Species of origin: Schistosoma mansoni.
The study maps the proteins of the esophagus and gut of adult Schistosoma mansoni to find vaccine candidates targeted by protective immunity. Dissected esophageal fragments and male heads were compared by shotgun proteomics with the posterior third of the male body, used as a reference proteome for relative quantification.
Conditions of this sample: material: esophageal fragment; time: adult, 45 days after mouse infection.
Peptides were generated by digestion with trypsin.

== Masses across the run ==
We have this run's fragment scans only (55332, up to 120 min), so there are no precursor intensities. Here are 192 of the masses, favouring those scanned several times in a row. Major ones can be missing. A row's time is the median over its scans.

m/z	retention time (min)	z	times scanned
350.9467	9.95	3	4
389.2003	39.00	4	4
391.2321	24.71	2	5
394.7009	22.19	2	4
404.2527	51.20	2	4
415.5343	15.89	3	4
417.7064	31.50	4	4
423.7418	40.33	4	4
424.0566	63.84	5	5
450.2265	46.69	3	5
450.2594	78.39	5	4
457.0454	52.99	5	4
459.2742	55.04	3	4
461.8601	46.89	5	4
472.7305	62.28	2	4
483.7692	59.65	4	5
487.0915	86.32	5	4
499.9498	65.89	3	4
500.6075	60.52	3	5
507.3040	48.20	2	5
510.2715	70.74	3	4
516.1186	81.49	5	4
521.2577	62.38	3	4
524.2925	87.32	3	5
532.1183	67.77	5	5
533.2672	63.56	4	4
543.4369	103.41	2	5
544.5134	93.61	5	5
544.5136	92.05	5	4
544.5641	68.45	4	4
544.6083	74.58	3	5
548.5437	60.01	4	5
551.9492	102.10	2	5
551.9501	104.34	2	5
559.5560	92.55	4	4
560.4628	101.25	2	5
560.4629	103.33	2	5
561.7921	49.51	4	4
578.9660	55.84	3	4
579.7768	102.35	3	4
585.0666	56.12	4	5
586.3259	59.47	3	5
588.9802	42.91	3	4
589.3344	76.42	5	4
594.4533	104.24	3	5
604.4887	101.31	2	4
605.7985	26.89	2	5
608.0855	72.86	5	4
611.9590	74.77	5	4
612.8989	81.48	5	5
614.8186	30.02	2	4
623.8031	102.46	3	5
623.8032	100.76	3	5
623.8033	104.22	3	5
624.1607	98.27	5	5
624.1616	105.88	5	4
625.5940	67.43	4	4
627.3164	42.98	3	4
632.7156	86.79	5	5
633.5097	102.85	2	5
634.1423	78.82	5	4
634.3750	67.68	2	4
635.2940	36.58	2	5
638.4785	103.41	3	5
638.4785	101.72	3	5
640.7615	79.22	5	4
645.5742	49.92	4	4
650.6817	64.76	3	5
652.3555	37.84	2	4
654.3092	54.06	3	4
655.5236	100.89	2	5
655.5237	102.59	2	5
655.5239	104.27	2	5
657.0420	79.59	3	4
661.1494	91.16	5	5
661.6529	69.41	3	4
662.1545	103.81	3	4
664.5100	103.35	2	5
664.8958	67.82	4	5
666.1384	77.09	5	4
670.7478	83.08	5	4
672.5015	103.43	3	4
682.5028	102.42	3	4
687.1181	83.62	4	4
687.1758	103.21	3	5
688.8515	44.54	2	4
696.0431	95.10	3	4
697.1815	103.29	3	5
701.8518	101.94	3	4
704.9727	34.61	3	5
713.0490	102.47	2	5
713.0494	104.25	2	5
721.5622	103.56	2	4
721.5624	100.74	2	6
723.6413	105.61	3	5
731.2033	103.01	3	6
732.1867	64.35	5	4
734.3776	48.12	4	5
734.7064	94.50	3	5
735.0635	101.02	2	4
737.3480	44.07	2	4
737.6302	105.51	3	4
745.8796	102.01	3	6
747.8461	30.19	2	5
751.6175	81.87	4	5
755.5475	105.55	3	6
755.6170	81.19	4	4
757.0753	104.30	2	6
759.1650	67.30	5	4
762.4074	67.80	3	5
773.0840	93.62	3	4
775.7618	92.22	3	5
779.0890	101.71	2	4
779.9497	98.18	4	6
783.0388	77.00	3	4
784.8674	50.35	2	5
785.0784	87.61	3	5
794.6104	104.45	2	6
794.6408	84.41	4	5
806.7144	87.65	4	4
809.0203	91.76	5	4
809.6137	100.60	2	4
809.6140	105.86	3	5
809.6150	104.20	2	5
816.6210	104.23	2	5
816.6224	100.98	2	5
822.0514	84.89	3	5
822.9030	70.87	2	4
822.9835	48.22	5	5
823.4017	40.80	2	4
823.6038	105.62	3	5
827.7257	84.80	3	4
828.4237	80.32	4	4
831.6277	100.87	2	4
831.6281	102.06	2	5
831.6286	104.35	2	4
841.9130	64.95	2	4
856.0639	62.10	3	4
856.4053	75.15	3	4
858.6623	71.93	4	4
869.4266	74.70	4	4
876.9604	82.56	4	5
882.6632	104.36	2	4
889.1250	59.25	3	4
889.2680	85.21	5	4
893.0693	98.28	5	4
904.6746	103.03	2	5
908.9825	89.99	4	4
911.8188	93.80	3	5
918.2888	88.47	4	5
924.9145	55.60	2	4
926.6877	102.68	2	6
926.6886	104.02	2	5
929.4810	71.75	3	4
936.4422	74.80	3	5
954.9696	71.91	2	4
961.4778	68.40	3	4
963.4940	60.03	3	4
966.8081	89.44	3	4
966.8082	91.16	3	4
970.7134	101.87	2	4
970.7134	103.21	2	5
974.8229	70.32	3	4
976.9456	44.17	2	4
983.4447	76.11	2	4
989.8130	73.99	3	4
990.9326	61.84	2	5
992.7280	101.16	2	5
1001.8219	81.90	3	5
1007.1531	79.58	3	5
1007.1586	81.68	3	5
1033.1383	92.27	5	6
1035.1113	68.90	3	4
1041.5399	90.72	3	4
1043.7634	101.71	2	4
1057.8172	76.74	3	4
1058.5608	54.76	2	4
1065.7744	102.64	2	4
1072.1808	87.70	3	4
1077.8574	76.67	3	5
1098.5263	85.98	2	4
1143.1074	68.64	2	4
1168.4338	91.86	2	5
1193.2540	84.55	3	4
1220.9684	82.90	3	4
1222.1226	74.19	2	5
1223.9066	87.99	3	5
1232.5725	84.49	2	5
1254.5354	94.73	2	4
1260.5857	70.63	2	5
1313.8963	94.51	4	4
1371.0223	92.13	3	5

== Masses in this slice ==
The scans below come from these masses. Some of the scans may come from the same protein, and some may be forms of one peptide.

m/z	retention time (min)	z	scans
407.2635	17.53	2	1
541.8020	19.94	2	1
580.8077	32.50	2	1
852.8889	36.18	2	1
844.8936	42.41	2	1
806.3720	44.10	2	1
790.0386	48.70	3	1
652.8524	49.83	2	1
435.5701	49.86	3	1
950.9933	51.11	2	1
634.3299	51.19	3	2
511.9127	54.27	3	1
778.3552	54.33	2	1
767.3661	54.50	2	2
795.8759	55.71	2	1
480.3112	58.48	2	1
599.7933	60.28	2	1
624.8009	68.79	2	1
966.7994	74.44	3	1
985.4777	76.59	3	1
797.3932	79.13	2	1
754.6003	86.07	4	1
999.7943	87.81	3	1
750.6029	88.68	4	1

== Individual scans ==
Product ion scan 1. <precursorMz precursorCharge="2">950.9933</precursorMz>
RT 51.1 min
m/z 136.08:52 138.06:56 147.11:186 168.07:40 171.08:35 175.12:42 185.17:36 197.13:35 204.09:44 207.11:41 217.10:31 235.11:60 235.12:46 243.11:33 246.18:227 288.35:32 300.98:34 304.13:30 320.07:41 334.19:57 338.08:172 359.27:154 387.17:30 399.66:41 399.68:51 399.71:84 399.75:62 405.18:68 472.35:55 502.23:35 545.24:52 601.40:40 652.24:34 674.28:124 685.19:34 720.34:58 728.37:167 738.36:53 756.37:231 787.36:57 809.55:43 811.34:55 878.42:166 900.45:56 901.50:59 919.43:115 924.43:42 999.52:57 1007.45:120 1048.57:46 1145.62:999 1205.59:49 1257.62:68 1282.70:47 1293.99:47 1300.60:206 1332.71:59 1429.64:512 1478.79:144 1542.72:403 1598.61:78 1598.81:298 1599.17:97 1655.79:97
Matches:
1. FSSTPVHPFANDEILVK, secure
Source protein: Enoyl-[acyl-carrier-protein] reductase, mitochondrial (G4VEY4)
Peak labels: y(1) at 147.11, internal PV at 197.13, a(2) at 207.11, b(2)-H2O at 217.10, b(2) at 235.11, internal HP at 235.12, y(2) at 246.18, b(3)-H2O at 304.13, internal PVH at 334.19, y(3) at 359.27, b(4)-H2O at 405.18, y(4) at 472.35, b(5)-H2O at 502.23, internal PFAND at 545.24, y(5) at 601.40, internal PFANDE at 674.28, a(7) at 728.37, b(7)-H2O at 738.36, b(7) at 756.37, y(8) at 901.50, y(9) at 1048.57, y(10) at 1145.62, b(12) at 1300.60, b(13) at 1429.64, y(13) at 1478.79, b(14) at 1542.72, b(15) at 1655.79

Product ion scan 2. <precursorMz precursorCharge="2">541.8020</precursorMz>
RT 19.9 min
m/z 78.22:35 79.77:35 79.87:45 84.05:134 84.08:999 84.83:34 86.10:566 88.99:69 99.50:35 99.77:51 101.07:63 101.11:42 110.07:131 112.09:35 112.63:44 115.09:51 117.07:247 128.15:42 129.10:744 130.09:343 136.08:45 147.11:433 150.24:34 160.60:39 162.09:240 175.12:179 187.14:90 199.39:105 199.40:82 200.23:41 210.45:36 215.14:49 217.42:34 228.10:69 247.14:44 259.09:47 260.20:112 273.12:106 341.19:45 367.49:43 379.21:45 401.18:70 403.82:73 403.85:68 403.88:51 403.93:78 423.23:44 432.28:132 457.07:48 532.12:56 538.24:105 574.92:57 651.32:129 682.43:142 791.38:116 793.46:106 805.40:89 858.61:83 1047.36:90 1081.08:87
Matches:
1. [Carbamidomethyl]-SQQHIATIK, favoured
Source protein: Putative fatty acid binding protein (G4VCN1), if the peptide is right
Peak labels: imm(Q-NH3) at 84.05, imm(K-NH3) at 84.08, imm(L/I) at 86.10, imm(Q) at 101.07, imm(K) at 101.11, imm(H) at 110.07, a(1) at 117.07, y(1)-H2O at 129.10, y(1)-NH3 at 130.09, y(1) at 147.11, y(2) at 260.20, b(2) at 273.12, internal QHI at 379.21, b(3) at 401.18, internal HIAT at 423.23, y(4) at 432.28, b(4) at 538.24, b(5) at 651.32, y(6) at 682.43, y(7)-NH3 at 793.46, b(7)-H2O at 805.40

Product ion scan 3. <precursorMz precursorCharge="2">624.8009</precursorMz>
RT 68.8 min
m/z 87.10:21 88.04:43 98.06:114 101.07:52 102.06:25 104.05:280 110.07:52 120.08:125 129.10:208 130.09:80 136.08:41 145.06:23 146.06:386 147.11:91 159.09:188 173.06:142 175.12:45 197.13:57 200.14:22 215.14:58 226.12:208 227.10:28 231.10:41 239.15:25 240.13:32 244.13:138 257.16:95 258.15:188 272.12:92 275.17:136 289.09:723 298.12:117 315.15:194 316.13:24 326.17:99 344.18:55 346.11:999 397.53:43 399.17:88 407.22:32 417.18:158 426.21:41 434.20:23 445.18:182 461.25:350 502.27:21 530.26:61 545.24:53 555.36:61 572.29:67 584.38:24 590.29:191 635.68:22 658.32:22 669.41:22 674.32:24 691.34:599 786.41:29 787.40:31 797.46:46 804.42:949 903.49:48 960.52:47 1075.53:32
Matches:
1. [Acetyl]-MDGVITEWQK, secure
Source protein: Regulator of microtubule dynamics protein 1 (A0A3Q0KIZ5)
Peak labels: imm(D) at 88.04, imm(Q) at 101.07, imm(E) at 102.06, imm(M) at 104.05, y(1)-H2O at 129.10, y(1)-NH3 at 130.09, internal DG-CO at 145.06, a(1) at 146.06, y(1) at 147.11, imm(W) at 159.09, internal DG at 173.06, internal IT-H2O at 197.13, internal IT at 215.14, internal TE at 231.10, y(2)-H2O at 257.16, y(2)-NH3 at 258.15, internal DGV at 272.12, y(2) at 275.17, b(2) at 289.09, internal EW-H2O at 298.12, internal WQ at 315.15, internal EW at 316.13, internal ITE-H2O at 326.17, internal ITE at 344.18, b(3) at 346.11, a(4) at 417.18, b(4) at 445.18, y(3) at 461.25, internal ITEW at 530.26, internal TEWQ at 545.24, y(4)-H2O at 572.29, y(4) at 590.29, y(5)-NH3 at 674.32, y(5) at 691.34, y(6)-H2O at 786.41, y(6)-NH3 at 787.40, y(6) at 804.42, y(7) at 903.49, y(8) at 960.52, y(9) at 1075.53

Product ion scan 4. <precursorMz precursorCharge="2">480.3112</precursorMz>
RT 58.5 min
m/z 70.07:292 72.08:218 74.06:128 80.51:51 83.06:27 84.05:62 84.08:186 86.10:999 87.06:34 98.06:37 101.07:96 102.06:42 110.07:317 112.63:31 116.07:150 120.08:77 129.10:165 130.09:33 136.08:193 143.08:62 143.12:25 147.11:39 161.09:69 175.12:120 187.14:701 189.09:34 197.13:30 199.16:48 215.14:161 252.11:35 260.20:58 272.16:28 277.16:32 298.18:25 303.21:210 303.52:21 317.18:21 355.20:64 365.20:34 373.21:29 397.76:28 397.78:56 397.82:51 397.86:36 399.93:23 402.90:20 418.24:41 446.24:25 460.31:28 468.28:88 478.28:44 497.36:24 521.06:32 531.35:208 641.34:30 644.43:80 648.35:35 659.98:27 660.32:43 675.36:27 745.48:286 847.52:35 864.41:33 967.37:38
Matches:
1. TLTIASILK, secure
Source protein: Myb domain-containing protein (A0A5K4F4A9)
Peak labels: a(1) at 74.06, imm(K-NH3) at 84.08, imm(L/I) at 86.10, y(1)-H2O at 129.10, y(1)-NH3 at 130.09, y(1) at 147.11, a(2) at 187.14, b(2)-H2O at 197.13, b(2) at 215.14, y(2) at 260.20, internal IAS at 272.16, b(3)-H2O at 298.18, internal TIAS at 373.21, y(4) at 460.31, y(5) at 531.35, y(6) at 644.43, y(7) at 745.48

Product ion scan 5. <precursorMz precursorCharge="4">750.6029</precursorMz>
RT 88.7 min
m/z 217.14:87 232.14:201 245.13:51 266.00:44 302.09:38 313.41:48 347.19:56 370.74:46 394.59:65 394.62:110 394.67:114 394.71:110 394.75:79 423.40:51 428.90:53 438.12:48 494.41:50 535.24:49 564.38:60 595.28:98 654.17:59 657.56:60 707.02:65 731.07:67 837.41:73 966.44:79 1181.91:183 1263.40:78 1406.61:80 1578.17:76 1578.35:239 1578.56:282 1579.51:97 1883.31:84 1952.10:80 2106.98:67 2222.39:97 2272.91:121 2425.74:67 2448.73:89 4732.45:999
Matches:
1. MIIGDEELDQSFELGQEVEELTFDGR, uncertain
Source protein: Putative fatty acid binding protein (G4VCN1), if the peptide is right
Peak labels: a(2) at 217.14, y(2) at 232.14, b(2) at 245.13, y(5) at 595.28, y(7) at 837.41

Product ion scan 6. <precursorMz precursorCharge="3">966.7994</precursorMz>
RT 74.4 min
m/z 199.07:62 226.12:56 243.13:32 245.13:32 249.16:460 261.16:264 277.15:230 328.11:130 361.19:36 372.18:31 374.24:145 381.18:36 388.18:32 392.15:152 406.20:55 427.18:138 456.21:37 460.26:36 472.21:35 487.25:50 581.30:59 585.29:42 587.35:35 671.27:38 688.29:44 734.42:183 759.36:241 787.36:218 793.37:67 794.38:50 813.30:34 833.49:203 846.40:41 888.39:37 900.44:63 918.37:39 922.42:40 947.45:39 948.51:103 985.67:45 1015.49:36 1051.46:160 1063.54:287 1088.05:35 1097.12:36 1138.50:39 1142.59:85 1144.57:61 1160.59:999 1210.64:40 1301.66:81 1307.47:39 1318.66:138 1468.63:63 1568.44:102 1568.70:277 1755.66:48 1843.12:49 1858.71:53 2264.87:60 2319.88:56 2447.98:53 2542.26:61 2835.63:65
Matches:
1. YLESSNVEELSSELGTPN[Deamidated]DVFNVINK, secure
Source protein: Putative fatty acid binding protein (G4VCN1)
Peak labels: internal LE at 243.13, a(2) at 249.16, y(2) at 261.16, b(2) at 277.15, internal PN[Deamidated]D at 328.11, internal VFN at 361.19, internal EEL at 372.18, y(3) at 374.24, b(3)-H2O at 388.18, b(3) at 406.20, internal PN[Deamidated]DV at 427.18, internal VFNV at 460.26, internal NVEE at 472.21, y(5) at 587.35, internal PN[Deamidated]DVFN at 688.29, y(6) at 734.42, b(7) at 793.37, y(7) at 833.49, b(8) at 922.42, y(8) at 948.51, b(9) at 1051.46, y(9) at 1063.54, y(10)-H2O at 1142.59, y(10) at 1160.59, y(12) at 1318.66

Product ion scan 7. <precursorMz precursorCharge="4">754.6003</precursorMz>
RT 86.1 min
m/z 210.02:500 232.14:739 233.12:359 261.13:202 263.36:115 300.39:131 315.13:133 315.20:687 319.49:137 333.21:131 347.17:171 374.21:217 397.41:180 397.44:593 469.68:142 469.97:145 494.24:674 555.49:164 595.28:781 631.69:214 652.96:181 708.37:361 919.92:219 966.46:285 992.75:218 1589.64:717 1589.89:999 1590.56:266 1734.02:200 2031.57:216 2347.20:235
Matches:
1. M[Oxidation]IIGDEELDQSFELGQEVEELTFDGR, probable
Source protein: Putative fatty acid binding protein (G4VCN1)
Peak labels: y(2) at 232.14, b(2) at 261.13, internal GQE at 315.13, y(3) at 347.17, b(3) at 374.21, y(4) at 494.24, y(5) at 595.28, y(6) at 708.37, y(16)-NH3++ at 919.92, y(8) at 966.46

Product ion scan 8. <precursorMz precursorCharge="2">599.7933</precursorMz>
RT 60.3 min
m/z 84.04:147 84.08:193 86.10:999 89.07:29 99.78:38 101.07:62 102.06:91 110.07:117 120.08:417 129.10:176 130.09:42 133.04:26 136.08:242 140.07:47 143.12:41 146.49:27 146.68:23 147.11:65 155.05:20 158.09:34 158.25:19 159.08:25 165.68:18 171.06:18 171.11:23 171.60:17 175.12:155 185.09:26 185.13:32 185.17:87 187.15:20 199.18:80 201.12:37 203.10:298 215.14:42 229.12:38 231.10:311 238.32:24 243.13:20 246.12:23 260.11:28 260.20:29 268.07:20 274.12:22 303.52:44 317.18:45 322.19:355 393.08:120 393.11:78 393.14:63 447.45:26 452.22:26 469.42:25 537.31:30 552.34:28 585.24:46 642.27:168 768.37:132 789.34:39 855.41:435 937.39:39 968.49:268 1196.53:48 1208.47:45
Matches:
1. TELSSMLDFR, secure
Source protein: Myb domain-containing protein (A0A5K4F4A9)
Peak labels: imm(E-H2O) at 84.04, imm(L/I) at 86.10, imm(E) at 102.06, imm(F) at 120.08, y(1)-NH3 at 158.09, y(1) at 175.12, internal LS at 201.12, a(2) at 203.10, internal EL-CO at 215.14, internal LD at 229.12, b(2) at 231.10, internal EL at 243.13, y(2) at 322.19, y(6) at 768.37, y(7) at 855.41, y(8) at 968.49

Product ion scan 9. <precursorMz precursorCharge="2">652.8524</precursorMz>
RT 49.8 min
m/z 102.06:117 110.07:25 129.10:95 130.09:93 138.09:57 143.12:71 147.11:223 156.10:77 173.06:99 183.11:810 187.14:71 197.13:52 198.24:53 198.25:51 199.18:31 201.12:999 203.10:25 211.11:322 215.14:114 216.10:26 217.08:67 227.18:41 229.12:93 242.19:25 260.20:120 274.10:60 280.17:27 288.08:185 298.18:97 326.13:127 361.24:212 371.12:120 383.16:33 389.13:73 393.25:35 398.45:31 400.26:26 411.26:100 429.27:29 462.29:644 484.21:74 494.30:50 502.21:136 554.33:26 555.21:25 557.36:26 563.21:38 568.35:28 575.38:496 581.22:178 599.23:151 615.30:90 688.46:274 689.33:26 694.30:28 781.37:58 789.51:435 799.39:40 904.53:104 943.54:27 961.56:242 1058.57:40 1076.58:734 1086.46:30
Matches:
1. EVDGDTLITTIK, secure
Source protein: Putative fatty acid binding protein (G4VCN1)
Peak labels: a(1) at 102.06, y(1)-H2O at 129.10, y(1)-NH3 at 130.09, y(1) at 147.11, internal DG at 173.06, internal TL-CO at 187.14, internal TL-H2O at 197.13, internal LI-CO at 199.18, a(2) at 201.12, internal TT at 203.10, b(2)-H2O at 211.11, internal TL at 215.14, internal DT at 217.08, internal LI at 227.18, b(2) at 229.12, y(2)-H2O at 242.19, y(2) at 260.20, internal GDT at 274.10, internal DGD at 288.08, b(3)-H2O at 326.13, y(3) at 361.24, b(4)-H2O at 383.16, internal DGDT at 389.13, internal TLIT at 429.27, y(4) at 462.29, y(5)-H2O at 557.36, y(5) at 575.38, b(6)-H2O at 599.23, y(6) at 688.46, y(7) at 789.51, y(8) at 904.53, y(9)-H2O at 943.54, y(9) at 961.56, y(10)-H2O at 1058.57, y(10) at 1076.58

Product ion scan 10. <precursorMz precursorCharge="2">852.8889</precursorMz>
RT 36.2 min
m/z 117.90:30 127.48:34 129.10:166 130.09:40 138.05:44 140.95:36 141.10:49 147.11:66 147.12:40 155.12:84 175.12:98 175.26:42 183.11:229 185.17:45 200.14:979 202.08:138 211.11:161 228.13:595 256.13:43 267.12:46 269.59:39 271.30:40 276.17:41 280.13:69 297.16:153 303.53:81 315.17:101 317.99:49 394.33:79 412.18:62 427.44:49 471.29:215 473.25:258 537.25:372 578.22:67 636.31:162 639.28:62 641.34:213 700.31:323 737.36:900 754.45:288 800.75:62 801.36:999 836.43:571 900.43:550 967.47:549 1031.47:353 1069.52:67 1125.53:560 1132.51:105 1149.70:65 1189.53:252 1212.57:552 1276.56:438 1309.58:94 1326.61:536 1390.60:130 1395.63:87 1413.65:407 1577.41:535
Matches:
1. NLSNSGTMVTYGGM[Oxidation]TR, secure
Source protein: Enoyl-[acyl-carrier-protein] reductase, mitochondrial (G4VEY4)
Peak labels: y(1) at 175.12, a(2) at 200.14, internal SN at 202.08, b(2)-NH3 at 211.11, b(2) at 228.13, y(2) at 276.17, b(3)-H2O at 297.16, b(3) at 315.17, b(4)-NH3 at 412.18, y(5)-CH4SO at 473.25, y(5) at 537.25, y(6)-CH4SO at 636.31, y(6) at 700.31, y(7)-CH4SO at 737.36, y(7) at 801.36, y(8)-CH4SO at 836.43, y(8) at 900.43, y(9)-CH4SO at 967.47, y(9) at 1031.47, y(11)-CH4SO at 1125.53, y(10) at 1132.51, y(11) at 1189.53, y(12)-CH4SO at 1212.57, y(12) at 1276.56, y(13)-CH4SO at 1326.61, y(13) at 1390.60, y(14)-CH4SO at 1413.65

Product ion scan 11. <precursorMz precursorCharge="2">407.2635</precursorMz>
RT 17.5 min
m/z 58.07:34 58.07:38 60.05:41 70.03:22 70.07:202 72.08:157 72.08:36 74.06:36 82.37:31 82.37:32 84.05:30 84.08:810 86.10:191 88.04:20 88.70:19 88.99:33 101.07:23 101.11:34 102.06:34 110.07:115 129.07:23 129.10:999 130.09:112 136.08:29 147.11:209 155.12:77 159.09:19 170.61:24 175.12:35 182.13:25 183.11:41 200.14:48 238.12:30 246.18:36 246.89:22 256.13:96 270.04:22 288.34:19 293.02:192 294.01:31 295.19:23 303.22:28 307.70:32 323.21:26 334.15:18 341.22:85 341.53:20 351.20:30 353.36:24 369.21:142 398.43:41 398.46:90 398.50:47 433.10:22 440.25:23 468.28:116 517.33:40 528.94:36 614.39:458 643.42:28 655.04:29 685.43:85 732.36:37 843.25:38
Matches:
1. KAPGTIVK, secure
Source protein: Regulator of microtubule dynamics protein 1 (A0A3Q0KIZ5)
Peak labels: imm(P) at 70.07, imm(V) at 72.08, imm(T) at 74.06, imm(K-NH3) at 84.08, imm(L/I) at 86.10, a(1) at 101.11, y(1)-H2O at 129.10, y(1)-NH3 at 130.09, y(1) at 147.11, b(2)-H2O at 182.13, b(2)-NH3 at 183.11, b(2) at 200.14, internal PGT-H2O at 238.12, y(2) at 246.18, internal PGT at 256.13, y(6)++ at 307.70, internal PGTI at 369.21, internal PGTIV at 468.28, y(5) at 517.33, y(6) at 614.39, y(7) at 685.43

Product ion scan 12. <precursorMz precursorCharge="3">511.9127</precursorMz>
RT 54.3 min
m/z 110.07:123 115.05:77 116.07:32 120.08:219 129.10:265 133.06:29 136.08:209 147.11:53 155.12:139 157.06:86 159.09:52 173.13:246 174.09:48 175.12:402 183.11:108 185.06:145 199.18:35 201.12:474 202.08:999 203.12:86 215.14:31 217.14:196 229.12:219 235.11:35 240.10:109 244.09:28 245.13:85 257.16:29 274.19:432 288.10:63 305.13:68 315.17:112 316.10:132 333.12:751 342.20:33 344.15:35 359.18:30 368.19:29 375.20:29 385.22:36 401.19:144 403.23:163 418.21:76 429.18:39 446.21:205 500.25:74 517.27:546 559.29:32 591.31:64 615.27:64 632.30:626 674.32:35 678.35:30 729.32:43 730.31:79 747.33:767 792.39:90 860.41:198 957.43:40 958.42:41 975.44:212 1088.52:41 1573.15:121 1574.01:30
Matches:
1. SNMIIDLDDNEVR, secure
Source protein: Putative fatty acid binding protein (G4VCN1)
Peak labels: a(2) at 174.09, y(1) at 175.12, b(2)-NH3 at 185.06, internal ID-CO at 201.12, b(2) at 202.08, internal MI-CO at 217.14, internal ID at 229.12, internal NE at 244.09, internal MI at 245.13, y(2)-NH3 at 257.16, y(2) at 274.19, a(3) at 305.13, b(3)-NH3 at 316.10, b(3) at 333.12, internal IID at 342.20, internal DLD at 344.15, internal NMI at 359.18, y(3)-H2O at 385.22, y(3) at 403.23, a(4) at 418.21, b(4)-NH3 at 429.18, b(4) at 446.21, y(4)-NH3 at 500.25, y(4) at 517.27, b(5) at 559.29, y(5)-NH3 at 615.27, y(5) at 632.30, b(6) at 674.32, y(6)-H2O at 729.32, y(6)-NH3 at 730.31, y(6) at 747.33, y(7) at 860.41, y(8)-H2O at 957.43, y(8)-NH3 at 958.42, y(8) at 975.44, y(9) at 1088.52

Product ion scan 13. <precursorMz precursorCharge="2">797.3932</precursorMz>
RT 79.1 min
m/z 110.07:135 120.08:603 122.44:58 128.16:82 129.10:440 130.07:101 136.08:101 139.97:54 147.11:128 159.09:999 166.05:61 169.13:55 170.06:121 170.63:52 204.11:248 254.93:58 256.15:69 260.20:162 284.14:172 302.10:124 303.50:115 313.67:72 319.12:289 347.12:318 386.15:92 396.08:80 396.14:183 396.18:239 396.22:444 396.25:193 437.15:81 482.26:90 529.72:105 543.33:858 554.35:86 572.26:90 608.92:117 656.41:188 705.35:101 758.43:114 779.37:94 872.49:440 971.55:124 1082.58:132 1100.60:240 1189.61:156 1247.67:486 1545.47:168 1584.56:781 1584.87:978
Matches:
1. WC[Carbamidomethyl]FEVTDLPWIK, secure
Source protein: Regulator of microtubule dynamics protein 1 (A0A3Q0KIZ5)
Peak labels: imm(F) at 120.08, y(1)-H2O at 129.10, y(1) at 147.11, imm(W) at 159.09, internal PW-CO at 256.15, y(2) at 260.20, internal PW at 284.14, a(2) at 319.12, b(2) at 347.12, internal C[Carbamidomethyl]FE at 437.15, y(4) at 543.33, y(5) at 656.41, y(7) at 872.49, y(8) at 971.55, y(9)-H2O at 1082.58, y(9) at 1100.60, y(10) at 1247.67

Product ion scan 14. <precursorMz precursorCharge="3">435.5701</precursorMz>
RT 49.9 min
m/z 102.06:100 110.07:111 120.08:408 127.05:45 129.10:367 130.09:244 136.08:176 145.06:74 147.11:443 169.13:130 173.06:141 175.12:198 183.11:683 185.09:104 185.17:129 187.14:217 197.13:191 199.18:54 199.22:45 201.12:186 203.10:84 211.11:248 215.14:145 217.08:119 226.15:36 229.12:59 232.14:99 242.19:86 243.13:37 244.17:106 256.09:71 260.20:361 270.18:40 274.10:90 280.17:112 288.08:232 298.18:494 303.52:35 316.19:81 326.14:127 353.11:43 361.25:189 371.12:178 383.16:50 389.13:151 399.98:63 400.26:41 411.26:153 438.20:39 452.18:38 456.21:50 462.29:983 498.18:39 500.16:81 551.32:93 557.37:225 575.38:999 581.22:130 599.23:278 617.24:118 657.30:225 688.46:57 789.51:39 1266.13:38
The same neutral mass as scan 9, at another charge and at about the same time. Recurring here: scan 9's b(2), y(1), y(2), y(3), y(4), y(5), y(6) and y(7).
Matches:
1. EVDGDTLITTIK, secure
Source protein: Putative fatty acid binding protein (G4VCN1)
Peak labels: a(1) at 102.06, y(1)-H2O at 129.10, y(1)-NH3 at 130.09, internal DG-CO at 145.06, y(1) at 147.11, internal DG at 173.06, internal TT-H2O at 185.09, internal TL-CO at 187.14, internal TL-H2O at 197.13, a(2) at 201.12, internal TT at 203.10, b(2)-H2O at 211.11, internal TL at 215.14, internal DT at 217.08, b(2) at 229.12, y(2)-H2O at 242.19, internal GDT-H2O at 256.09, y(2) at 260.20, internal GDT at 274.10, internal DGD at 288.08, internal ITT-H2O at 298.18, internal ITT at 316.19, b(3)-H2O at 326.14, y(3) at 361.25, b(4)-H2O at 383.16, internal DGDT at 389.13, y(4) at 462.29, b(5)-H2O at 498.18, y(5)-H2O at 557.37, y(5) at 575.38, b(6)-H2O at 599.23, b(6) at 617.24, y(6) at 688.46, y(7) at 789.51

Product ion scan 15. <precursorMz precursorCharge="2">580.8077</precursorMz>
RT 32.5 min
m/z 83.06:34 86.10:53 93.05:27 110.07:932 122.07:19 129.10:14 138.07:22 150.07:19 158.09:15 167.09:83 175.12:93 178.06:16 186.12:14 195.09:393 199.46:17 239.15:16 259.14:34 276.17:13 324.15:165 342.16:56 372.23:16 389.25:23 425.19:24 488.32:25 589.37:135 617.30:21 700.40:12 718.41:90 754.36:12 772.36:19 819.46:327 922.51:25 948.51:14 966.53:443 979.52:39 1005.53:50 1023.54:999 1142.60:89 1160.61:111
Matches:
1. HGFTETVITR, secure
Source protein: Putative fatty acid binding protein (G4VCN1)
Peak labels: imm(L/I) at 86.10, imm(H) at 110.07, y(1)-NH3 at 158.09, a(2) at 167.09, y(1) at 175.12, b(2) at 195.09, y(2)-NH3 at 259.14, y(2) at 276.17, b(3)-H2O at 324.15, b(3) at 342.16, y(3)-NH3 at 372.23, y(3) at 389.25, b(4)-H2O at 425.19, y(4) at 488.32, y(5) at 589.37, y(6)-H2O at 700.40, y(6) at 718.41, b(7)-H2O at 754.36, b(7) at 772.36, y(7) at 819.46, y(8)-H2O at 948.51, y(8) at 966.53, y(9)-H2O at 1005.53, y(9) at 1023.54, prec at 1160.61

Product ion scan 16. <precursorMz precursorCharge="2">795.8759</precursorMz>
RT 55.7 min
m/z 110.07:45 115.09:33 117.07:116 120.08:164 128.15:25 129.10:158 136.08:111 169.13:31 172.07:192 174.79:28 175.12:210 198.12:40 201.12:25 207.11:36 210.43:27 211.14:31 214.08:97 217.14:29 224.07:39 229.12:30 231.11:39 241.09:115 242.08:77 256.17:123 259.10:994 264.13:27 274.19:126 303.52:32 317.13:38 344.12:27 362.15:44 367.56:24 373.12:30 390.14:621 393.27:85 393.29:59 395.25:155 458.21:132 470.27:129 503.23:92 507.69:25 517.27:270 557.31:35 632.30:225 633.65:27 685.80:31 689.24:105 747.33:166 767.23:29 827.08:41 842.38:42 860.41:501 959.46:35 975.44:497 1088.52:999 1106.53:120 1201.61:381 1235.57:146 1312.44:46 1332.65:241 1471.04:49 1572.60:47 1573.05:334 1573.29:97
Against scan 12, the neutral mass is about 57.02 Da heavier. Shared peaks include that scan's y(1), y(2), y(4), y(5), y(6), y(7), y(8) and y(9). Moved by the same mass: scan 12's b(2) to 259.10, b(3) to 390.14, b(4) to 503.23.
Matches:
1. [Carbamidomethyl]-SNMIIDLDDNEVR, favoured
Source protein: Putative fatty acid binding protein (G4VCN1), if the peptide is right
Peak labels: a(1) at 117.07, y(1) at 175.12, internal ID-CO at 201.12, internal ID at 229.12, a(2) at 231.11, b(2)-H2O at 241.09, b(2)-NH3 at 242.08, b(2) at 259.10, y(2) at 274.19, a(3) at 362.15, b(3)-NH3 at 373.12, b(3) at 390.14, b(4) at 503.23, y(4) at 517.27, y(5) at 632.30, y(6) at 747.33, y(7) at 860.41, y(8) at 975.44, y(9) at 1088.52, y(10) at 1201.61, y(11) at 1332.65

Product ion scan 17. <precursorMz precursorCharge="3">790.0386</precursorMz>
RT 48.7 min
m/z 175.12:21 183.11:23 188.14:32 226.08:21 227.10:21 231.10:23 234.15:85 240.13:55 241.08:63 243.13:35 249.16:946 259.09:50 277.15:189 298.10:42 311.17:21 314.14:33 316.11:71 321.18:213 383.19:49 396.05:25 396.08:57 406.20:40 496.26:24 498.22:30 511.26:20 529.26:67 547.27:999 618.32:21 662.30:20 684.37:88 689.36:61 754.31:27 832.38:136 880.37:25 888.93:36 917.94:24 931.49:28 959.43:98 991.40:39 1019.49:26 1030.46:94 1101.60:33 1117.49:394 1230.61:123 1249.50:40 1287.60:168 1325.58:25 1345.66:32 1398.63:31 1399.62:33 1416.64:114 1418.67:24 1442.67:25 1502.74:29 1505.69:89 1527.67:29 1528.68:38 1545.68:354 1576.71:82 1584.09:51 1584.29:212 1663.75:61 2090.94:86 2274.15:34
Matches:
1. YIEEGLSAC[Carbamidomethyl]DEGLRIDPESSK, secure
Source protein: Regulator of microtubule dynamics protein 1 (A0A3Q0KIZ5)
Peak labels: internal PE at 227.10, internal EE-CO at 231.10, y(2) at 234.15, internal EE-H2O at 241.08, internal IE at 243.13, a(2) at 249.16, internal EE at 259.09, b(2) at 277.15, internal EEG-H2O at 298.10, internal PES at 314.14, internal EEG at 316.11, y(3) at 321.18, b(3) at 406.20, y(5)-H2O at 529.26, y(5) at 547.27, y(6) at 662.30, y(15)++ at 832.38, y(16)++ at 888.93, y(8) at 931.49, y(10) at 1101.60, b(11)-H2O at 1249.50, y(12) at 1345.66, y(13) at 1505.69, y(14) at 1576.71, y(15) at 1663.75

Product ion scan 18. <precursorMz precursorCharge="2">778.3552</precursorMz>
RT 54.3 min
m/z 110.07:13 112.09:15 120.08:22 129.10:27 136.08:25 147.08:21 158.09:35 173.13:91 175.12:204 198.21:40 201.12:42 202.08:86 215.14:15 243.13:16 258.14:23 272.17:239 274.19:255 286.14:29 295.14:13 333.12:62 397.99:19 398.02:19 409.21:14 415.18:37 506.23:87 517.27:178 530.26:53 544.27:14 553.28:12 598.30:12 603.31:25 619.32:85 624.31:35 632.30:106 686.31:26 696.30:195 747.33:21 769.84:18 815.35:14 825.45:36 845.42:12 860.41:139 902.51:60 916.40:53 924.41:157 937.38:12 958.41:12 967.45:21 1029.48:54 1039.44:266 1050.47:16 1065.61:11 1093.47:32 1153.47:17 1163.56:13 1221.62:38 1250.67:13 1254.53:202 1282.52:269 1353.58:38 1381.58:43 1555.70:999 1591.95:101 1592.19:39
Against scan 12, this peptide measures about 21.98 Da heavier. Shared peaks include scan 12's b(2), b(3), y(1), y(2), y(4), y(5), y(6) and y(7). Shifted by that mass: scan 12's b(6) to 696.30.
Matches:
1. SNMIIDLDDNEVR plus a sodium ion in place of a proton (+21.982 Da), site not determined, probable
Source protein: Putative fatty acid binding protein (G4VCN1)
Peak labels: imm(R-NH3) at 112.09, y(1)-NH3 at 158.09, y(1) at 175.12, b(2) at 202.08, y(2) at 274.19, b(3) at 333.12, y(4) at 517.27, y(5) at 632.30, b(6) at 696.30, y(6) at 747.33, prec-NH3++ at 769.84, y(7) at 860.41, b(8) at 924.41, b(9) at 1039.44, y(9)-NH3 at 1093.47, b(10) at 1153.47, a(11) at 1254.53, b(11) at 1282.52, b(12) at 1381.58, prec at 1555.70

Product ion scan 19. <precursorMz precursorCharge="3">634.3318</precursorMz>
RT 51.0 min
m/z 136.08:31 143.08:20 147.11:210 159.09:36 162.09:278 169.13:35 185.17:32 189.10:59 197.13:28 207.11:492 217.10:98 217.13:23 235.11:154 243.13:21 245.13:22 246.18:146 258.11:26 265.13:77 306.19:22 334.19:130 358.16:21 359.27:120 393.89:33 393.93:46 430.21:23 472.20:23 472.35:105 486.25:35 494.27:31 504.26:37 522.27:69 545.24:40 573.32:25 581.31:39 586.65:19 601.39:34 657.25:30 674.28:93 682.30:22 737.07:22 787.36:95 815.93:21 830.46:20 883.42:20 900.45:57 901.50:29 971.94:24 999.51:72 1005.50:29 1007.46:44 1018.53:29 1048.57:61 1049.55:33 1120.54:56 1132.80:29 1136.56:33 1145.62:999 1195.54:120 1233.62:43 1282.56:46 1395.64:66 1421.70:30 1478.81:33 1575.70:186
Same neutral mass as scan 1, in a different charge state and at about the same time. Shared peaks include that scan's y(2), y(3), y(4), y(5), y(8), y(9), y(10) and y(13).
Matches:
1. FSSTPVHPFANDEILVK, secure
Source protein: Enoyl-[acyl-carrier-protein] reductase, mitochondrial (G4VEY4)
Peak labels: y(1) at 147.11, internal PV-CO at 169.13, internal PV at 197.13, a(2) at 207.11, b(2)-H2O at 217.10, internal PF-CO at 217.13, b(2) at 235.11, internal EI at 243.13, internal PF at 245.13, y(2) at 246.18, internal PVH at 334.19, internal DEI at 358.16, y(3) at 359.27, internal PFAN at 430.21, internal NDEI at 472.20, y(4) at 472.35, internal PFAND at 545.24, y(10)++ at 573.32, y(5) at 601.39, internal PFANDE at 674.28, y(7) at 830.46, y(8) at 901.50, y(9) at 1048.57, y(10) at 1145.62, y(13) at 1478.81

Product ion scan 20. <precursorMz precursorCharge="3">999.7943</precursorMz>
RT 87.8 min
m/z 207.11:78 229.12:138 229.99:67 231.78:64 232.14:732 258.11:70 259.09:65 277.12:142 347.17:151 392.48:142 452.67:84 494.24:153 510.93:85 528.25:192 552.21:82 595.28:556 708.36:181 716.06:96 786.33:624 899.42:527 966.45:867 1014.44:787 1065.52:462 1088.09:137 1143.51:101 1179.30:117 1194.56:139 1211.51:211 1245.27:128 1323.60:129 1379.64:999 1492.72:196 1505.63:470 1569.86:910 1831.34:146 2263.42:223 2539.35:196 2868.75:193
Relative to scan 7, the neutral mass is about 18.01 Da lighter. Recurring here: that scan's y(2), y(3), y(4), y(5), y(6) and y(8).
Matches:
1. M[Oxidation]IIGD[Dehydrated]EELDQSFELGQEVEELTFDGR, uncertain
2. M[Oxidation]IIGDE[Dehydrated]ELDQSFELGQEVEELTFDGR, outside chance
3. M[Oxidation]IIGDEE[Dehydrated]LDQSFELGQEVEELTFDGR, outside chance
Source protein: Putative fatty acid binding protein (G4VCN1)
Peak labels, taking the likeliest candidate: internal LD at 229.12, y(2) at 232.14, internal QE at 258.11, internal EE at 259.09, internal FE at 277.12, y(3) at 347.17, y(4) at 494.24, b(5) at 528.25, y(5) at 595.28, y(6) at 708.36, b(7) at 786.33, b(8) at 899.42, y(8) at 966.45, b(9) at 1014.44, y(9) at 1065.52, y(10) at 1194.56, b(11)-H2O at 1211.51, y(12) at 1379.64, y(13) at 1492.72, b(13) at 1505.63

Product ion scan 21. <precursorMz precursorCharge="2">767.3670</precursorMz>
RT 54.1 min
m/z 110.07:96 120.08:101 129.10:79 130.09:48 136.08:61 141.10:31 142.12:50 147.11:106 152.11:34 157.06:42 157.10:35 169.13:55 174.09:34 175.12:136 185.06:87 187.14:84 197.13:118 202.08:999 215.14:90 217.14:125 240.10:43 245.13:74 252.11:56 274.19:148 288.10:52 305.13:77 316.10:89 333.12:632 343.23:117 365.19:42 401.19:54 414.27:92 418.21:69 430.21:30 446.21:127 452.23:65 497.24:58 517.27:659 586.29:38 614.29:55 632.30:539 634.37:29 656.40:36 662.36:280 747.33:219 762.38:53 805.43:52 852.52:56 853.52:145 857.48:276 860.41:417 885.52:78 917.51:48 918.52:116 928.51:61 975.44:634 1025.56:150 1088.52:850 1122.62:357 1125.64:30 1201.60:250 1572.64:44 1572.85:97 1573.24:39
The same neutral mass as scan 12, at another charge and at about the same time. Shared peaks include scan 12's y(1), y(2), y(4), y(5), y(6), y(7), y(8) and y(9).
Matches:
1. SNMIIDLDDNEVR, secure
Source protein: Putative fatty acid binding protein (G4VCN1)
Peak labels: a(2) at 174.09, y(1) at 175.12, b(2)-NH3 at 185.06, b(2) at 202.08, internal MI-CO at 217.14, internal MI at 245.13, y(2) at 274.19, a(3) at 305.13, b(3)-NH3 at 316.10, b(3) at 333.12, a(4) at 418.21, b(4) at 446.21, y(4) at 517.27, y(5)-H2O at 614.29, y(5) at 632.30, y(6) at 747.33, y(7) at 860.41, y(8) at 975.44, y(9) at 1088.52, y(10) at 1201.60
Probable co-eluting peptide: HNISPLPFGQSPPAPGENVLTK [z=3] - y(1) at 147.11, b(2) at 252.11, b(3) at 365.19, b(4) at 452.23, b(6) at 662.36, y(8) at 857.48, y(9) at 928.51, y(10) at 1025.56, y(11) at 1122.62

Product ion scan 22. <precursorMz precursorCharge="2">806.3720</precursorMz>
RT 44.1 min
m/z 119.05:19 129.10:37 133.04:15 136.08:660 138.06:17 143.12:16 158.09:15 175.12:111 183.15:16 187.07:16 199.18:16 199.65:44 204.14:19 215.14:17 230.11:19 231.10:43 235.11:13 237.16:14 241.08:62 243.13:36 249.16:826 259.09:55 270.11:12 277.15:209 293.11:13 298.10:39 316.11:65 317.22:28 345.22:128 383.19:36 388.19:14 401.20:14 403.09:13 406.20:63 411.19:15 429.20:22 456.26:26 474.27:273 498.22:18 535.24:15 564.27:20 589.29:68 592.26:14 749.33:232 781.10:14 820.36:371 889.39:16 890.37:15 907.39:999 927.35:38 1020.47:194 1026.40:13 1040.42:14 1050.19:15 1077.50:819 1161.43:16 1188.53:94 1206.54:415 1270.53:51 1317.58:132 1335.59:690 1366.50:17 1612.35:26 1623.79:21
Compared with scan 17, this peptide measures about 756.36 Da lighter. The peaks in common include that scan's b(2) and b(3). Shifted by that mass: that scan's y(8) to 175.12 (y(1) here), y(10) to 345.22 (y(3) here), y(12) to 589.29 (y(5) here), y(13) to 749.33 (y(6) here), y(14) to 820.36 (y(7) here).
Matches:
1. YIEEGLSAC[Carbamidomethyl]DEGLR, secure
Source protein: Regulator of microtubule dynamics protein 1 (A0A3Q0KIZ5)
Peak labels: imm(C(cam)) at 133.04, imm(Y) at 136.08, y(1)-NH3 at 158.09, y(1) at 175.12, internal EG at 187.07, internal IE-CO at 215.14, internal EE-CO at 231.10, internal EE-H2O at 241.08, internal IE at 243.13, a(2) at 249.16, internal EE at 259.09, b(2) at 277.15, internal EEG-H2O at 298.10, internal EEG at 316.11, y(3) at 345.22, b(3)-H2O at 388.19, b(3) at 406.20, internal IEEG at 429.20, y(4)-H2O at 456.26, y(4) at 474.27, b(4) at 535.24, a(5) at 564.27, y(5) at 589.29, b(5) at 592.26, y(6) at 749.33, y(7) at 820.36, y(8)-H2O at 889.39, y(8)-NH3 at 890.37, y(8) at 907.39, y(9) at 1020.47, y(10) at 1077.50, y(11)-H2O at 1188.53, y(11) at 1206.54, y(12)-H2O at 1317.58, y(12) at 1335.59

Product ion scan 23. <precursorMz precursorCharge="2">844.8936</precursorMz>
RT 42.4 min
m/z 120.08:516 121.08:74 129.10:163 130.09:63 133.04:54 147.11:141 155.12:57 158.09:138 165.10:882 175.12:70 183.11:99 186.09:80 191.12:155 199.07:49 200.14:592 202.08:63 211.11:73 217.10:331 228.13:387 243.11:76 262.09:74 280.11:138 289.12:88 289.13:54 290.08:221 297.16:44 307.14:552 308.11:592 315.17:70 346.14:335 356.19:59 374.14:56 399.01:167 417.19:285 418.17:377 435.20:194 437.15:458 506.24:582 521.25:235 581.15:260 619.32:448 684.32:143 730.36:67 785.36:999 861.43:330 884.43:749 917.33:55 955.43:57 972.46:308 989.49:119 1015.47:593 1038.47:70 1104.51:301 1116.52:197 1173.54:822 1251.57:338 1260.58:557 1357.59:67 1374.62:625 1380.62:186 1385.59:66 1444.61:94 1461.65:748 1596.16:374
Compared with scan 10, this peptide measures about 15.99 Da lighter. Recurring here: that scan's b(2), b(3) and y(1). Moved by the same mass: that scan's y(5) to 521.25, y(6) to 684.32, y(7) to 785.36, y(8) to 884.43, y(9) to 1015.47.
Matches:
1. NLSNSGTMVTYGGMTR, secure
Source protein: Enoyl-[acyl-carrier-protein] reductase, mitochondrial (G4VEY4)
Peak labels: y(1)-NH3 at 158.09, y(1) at 175.12, a(2) at 200.14, internal SN at 202.08, b(2)-NH3 at 211.11, b(2) at 228.13, internal SNS at 289.12, b(3)-H2O at 297.16, b(3) at 315.17, y(5) at 521.25, y(6) at 684.32, y(7) at 785.36, y(8) at 884.43, y(9) at 1015.47, y(10) at 1116.52, y(11) at 1173.54, y(12) at 1260.58, y(13)-NH3 at 1357.59, y(13) at 1374.62, y(14)-NH3 at 1444.61, y(14) at 1461.65

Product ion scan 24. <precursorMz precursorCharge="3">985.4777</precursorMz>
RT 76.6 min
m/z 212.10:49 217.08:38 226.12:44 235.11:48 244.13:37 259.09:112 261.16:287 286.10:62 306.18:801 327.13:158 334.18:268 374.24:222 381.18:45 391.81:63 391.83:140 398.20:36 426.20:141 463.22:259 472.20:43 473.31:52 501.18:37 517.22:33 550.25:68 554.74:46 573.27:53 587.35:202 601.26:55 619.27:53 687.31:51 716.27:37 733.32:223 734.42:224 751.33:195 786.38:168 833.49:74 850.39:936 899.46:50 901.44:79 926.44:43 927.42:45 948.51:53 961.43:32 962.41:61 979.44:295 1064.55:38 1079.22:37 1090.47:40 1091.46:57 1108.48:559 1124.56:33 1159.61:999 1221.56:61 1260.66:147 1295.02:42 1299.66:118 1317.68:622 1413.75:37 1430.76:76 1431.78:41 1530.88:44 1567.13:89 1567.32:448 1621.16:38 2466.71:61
Against scan 6, the neutral mass is about 56.03 Da heavier. Recurring here: scan 6's y(2), y(3), y(5), y(6), y(7) and y(8).
Matches:
1. [Carbamidomethyl]-YLESSNVEELSSELGTPNDVFNVINK, favoured
Source protein: Putative fatty acid binding protein (G4VCN1), if the peptide is right
Peak labels: internal PN at 212.10, internal ES at 217.08, y(2)-NH3 at 244.13, internal EE at 259.09, y(2) at 261.16, a(2) at 306.18, internal PND at 327.13, b(2) at 334.18, y(3) at 374.24, internal PNDV at 426.20, b(3) at 463.22, internal NVEE at 472.20, y(4) at 473.31, b(4) at 550.25, internal PNDVF at 573.27, y(5) at 587.35, b(5)-H2O at 619.27, internal PNDVFN at 687.31, b(6)-H2O at 733.32, y(6) at 734.42, b(6) at 751.33, y(7) at 833.49, b(7) at 850.39, y(8) at 948.51, b(8)-H2O at 961.43, b(8)-NH3 at 962.41, b(8) at 979.44, b(9)-H2O at 1090.47, b(9) at 1108.48, y(10) at 1159.61, b(10) at 1221.56, y(11) at 1260.66, y(12)-H2O at 1299.66, y(12) at 1317.68, y(13)-NH3 at 1413.75, y(13) at 1430.76

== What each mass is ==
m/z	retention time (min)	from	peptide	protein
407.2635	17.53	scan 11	KAPGTIVK	Regulator of microtubule dynamics protein 1 (A0A3Q0KIZ5)
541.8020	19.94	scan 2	[Carbamidomethyl]-SQQHIATIK (uncertain)	Putative fatty acid binding protein (G4VCN1), if the peptide is right
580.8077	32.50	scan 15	HGFTETVITR	Putative fatty acid binding protein (G4VCN1)
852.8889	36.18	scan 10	NLSNSGTMVTYGGM[Oxidation]TR	Enoyl-[acyl-carrier-protein] reductase, mitochondrial (G4VEY4)
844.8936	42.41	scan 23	NLSNSGTMVTYGGMTR	Enoyl-[acyl-carrier-protein] reductase, mitochondrial (G4VEY4)
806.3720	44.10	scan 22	YIEEGLSAC[Carbamidomethyl]DEGLR	Regulator of microtubule dynamics protein 1 (A0A3Q0KIZ5)
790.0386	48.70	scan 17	YIEEGLSAC[Carbamidomethyl]DEGLRIDPESSK	Regulator of microtubule dynamics protein 1 (A0A3Q0KIZ5)
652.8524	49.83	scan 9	EVDGDTLITTIK	Putative fatty acid binding protein (G4VCN1)
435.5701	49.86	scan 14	EVDGDTLITTIK	Putative fatty acid binding protein (G4VCN1)
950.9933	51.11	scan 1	FSSTPVHPFANDEILVK	Enoyl-[acyl-carrier-protein] reductase, mitochondrial (G4VEY4)
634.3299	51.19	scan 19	FSSTPVHPFANDEILVK	Enoyl-[acyl-carrier-protein] reductase, mitochondrial (G4VEY4)
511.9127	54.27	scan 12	SNMIIDLDDNEVR	Putative fatty acid binding protein (G4VCN1)
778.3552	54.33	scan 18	SNMIIDLDDNEVR with a sodium ion in place of a proton (+21.982 Da); the site is not settled	Putative fatty acid binding protein (G4VCN1)
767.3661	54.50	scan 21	SNMIIDLDDNEVR	Putative fatty acid binding protein (G4VCN1)
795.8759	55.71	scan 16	[Carbamidomethyl]-SNMIIDLDDNEVR (uncertain)	Putative fatty acid binding protein (G4VCN1), if the peptide is right
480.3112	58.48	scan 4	TLTIASILK	Myb domain-containing protein (A0A5K4F4A9)
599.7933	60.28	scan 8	TELSSMLDFR	Myb domain-containing protein (A0A5K4F4A9)
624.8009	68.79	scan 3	[Acetyl]-MDGVITEWQK	Regulator of microtubule dynamics protein 1 (A0A3Q0KIZ5)
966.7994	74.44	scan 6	YLESSNVEELSSELGTPN[Deamidated]DVFNVINK	Putative fatty acid binding protein (G4VCN1)
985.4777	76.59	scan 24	[Carbamidomethyl]-YLESSNVEELSSELGTPNDVFNVINK (uncertain)	Putative fatty acid binding protein (G4VCN1), if the peptide is right
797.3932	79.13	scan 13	WC[Carbamidomethyl]FEVTDLPWIK	Regulator of microtubule dynamics protein 1 (A0A3Q0KIZ5)
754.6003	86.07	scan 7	M[Oxidation]IIGDEELDQSFELGQEVEELTFDGR	Putative fatty acid binding protein (G4VCN1)
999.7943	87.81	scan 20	M[Oxidation]IIGD[Dehydrated]EELDQSFELGQEVEELTFDGR (site uncertain)	Putative fatty acid binding protein (G4VCN1)
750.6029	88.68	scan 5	MIIGDEELDQSFELGQEVEELTFDGR (uncertain)	Putative fatty acid binding protein (G4VCN1), if the peptide is right

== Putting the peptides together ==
- Scans 1, 10, 19 and 23: 2 peptides of Enoyl-[acyl-carrier-protein] reductase, mitochondrial (G4VEY4). These scans cover residues 39-55 and 252-267 of its 356 residues.
- Scans 3, 11, 13, 17 and 22: 5 peptides of Regulator of microtubule dynamics protein 1 (A0A3Q0KIZ5). These scans cover residues 1-10, 62-82, 133-144 and 173-180 of its 229 residues.
- Scans 4 and 8: 2 peptides of Myb domain-containing protein (A0A5K4F4A9). These scans cover residues 603-611 and 690-699 of its 713 residues.
- Scans 6, 7, 9, 12, 14, 15, 18, 20 and 21: 5 peptides of Putative fatty acid binding protein (G4VCN1). These scans cover residues 10-35, 38-50, 53-78 and 98-119 of its 132 residues. Scans 2, 5, 16 and 24 may belong here too.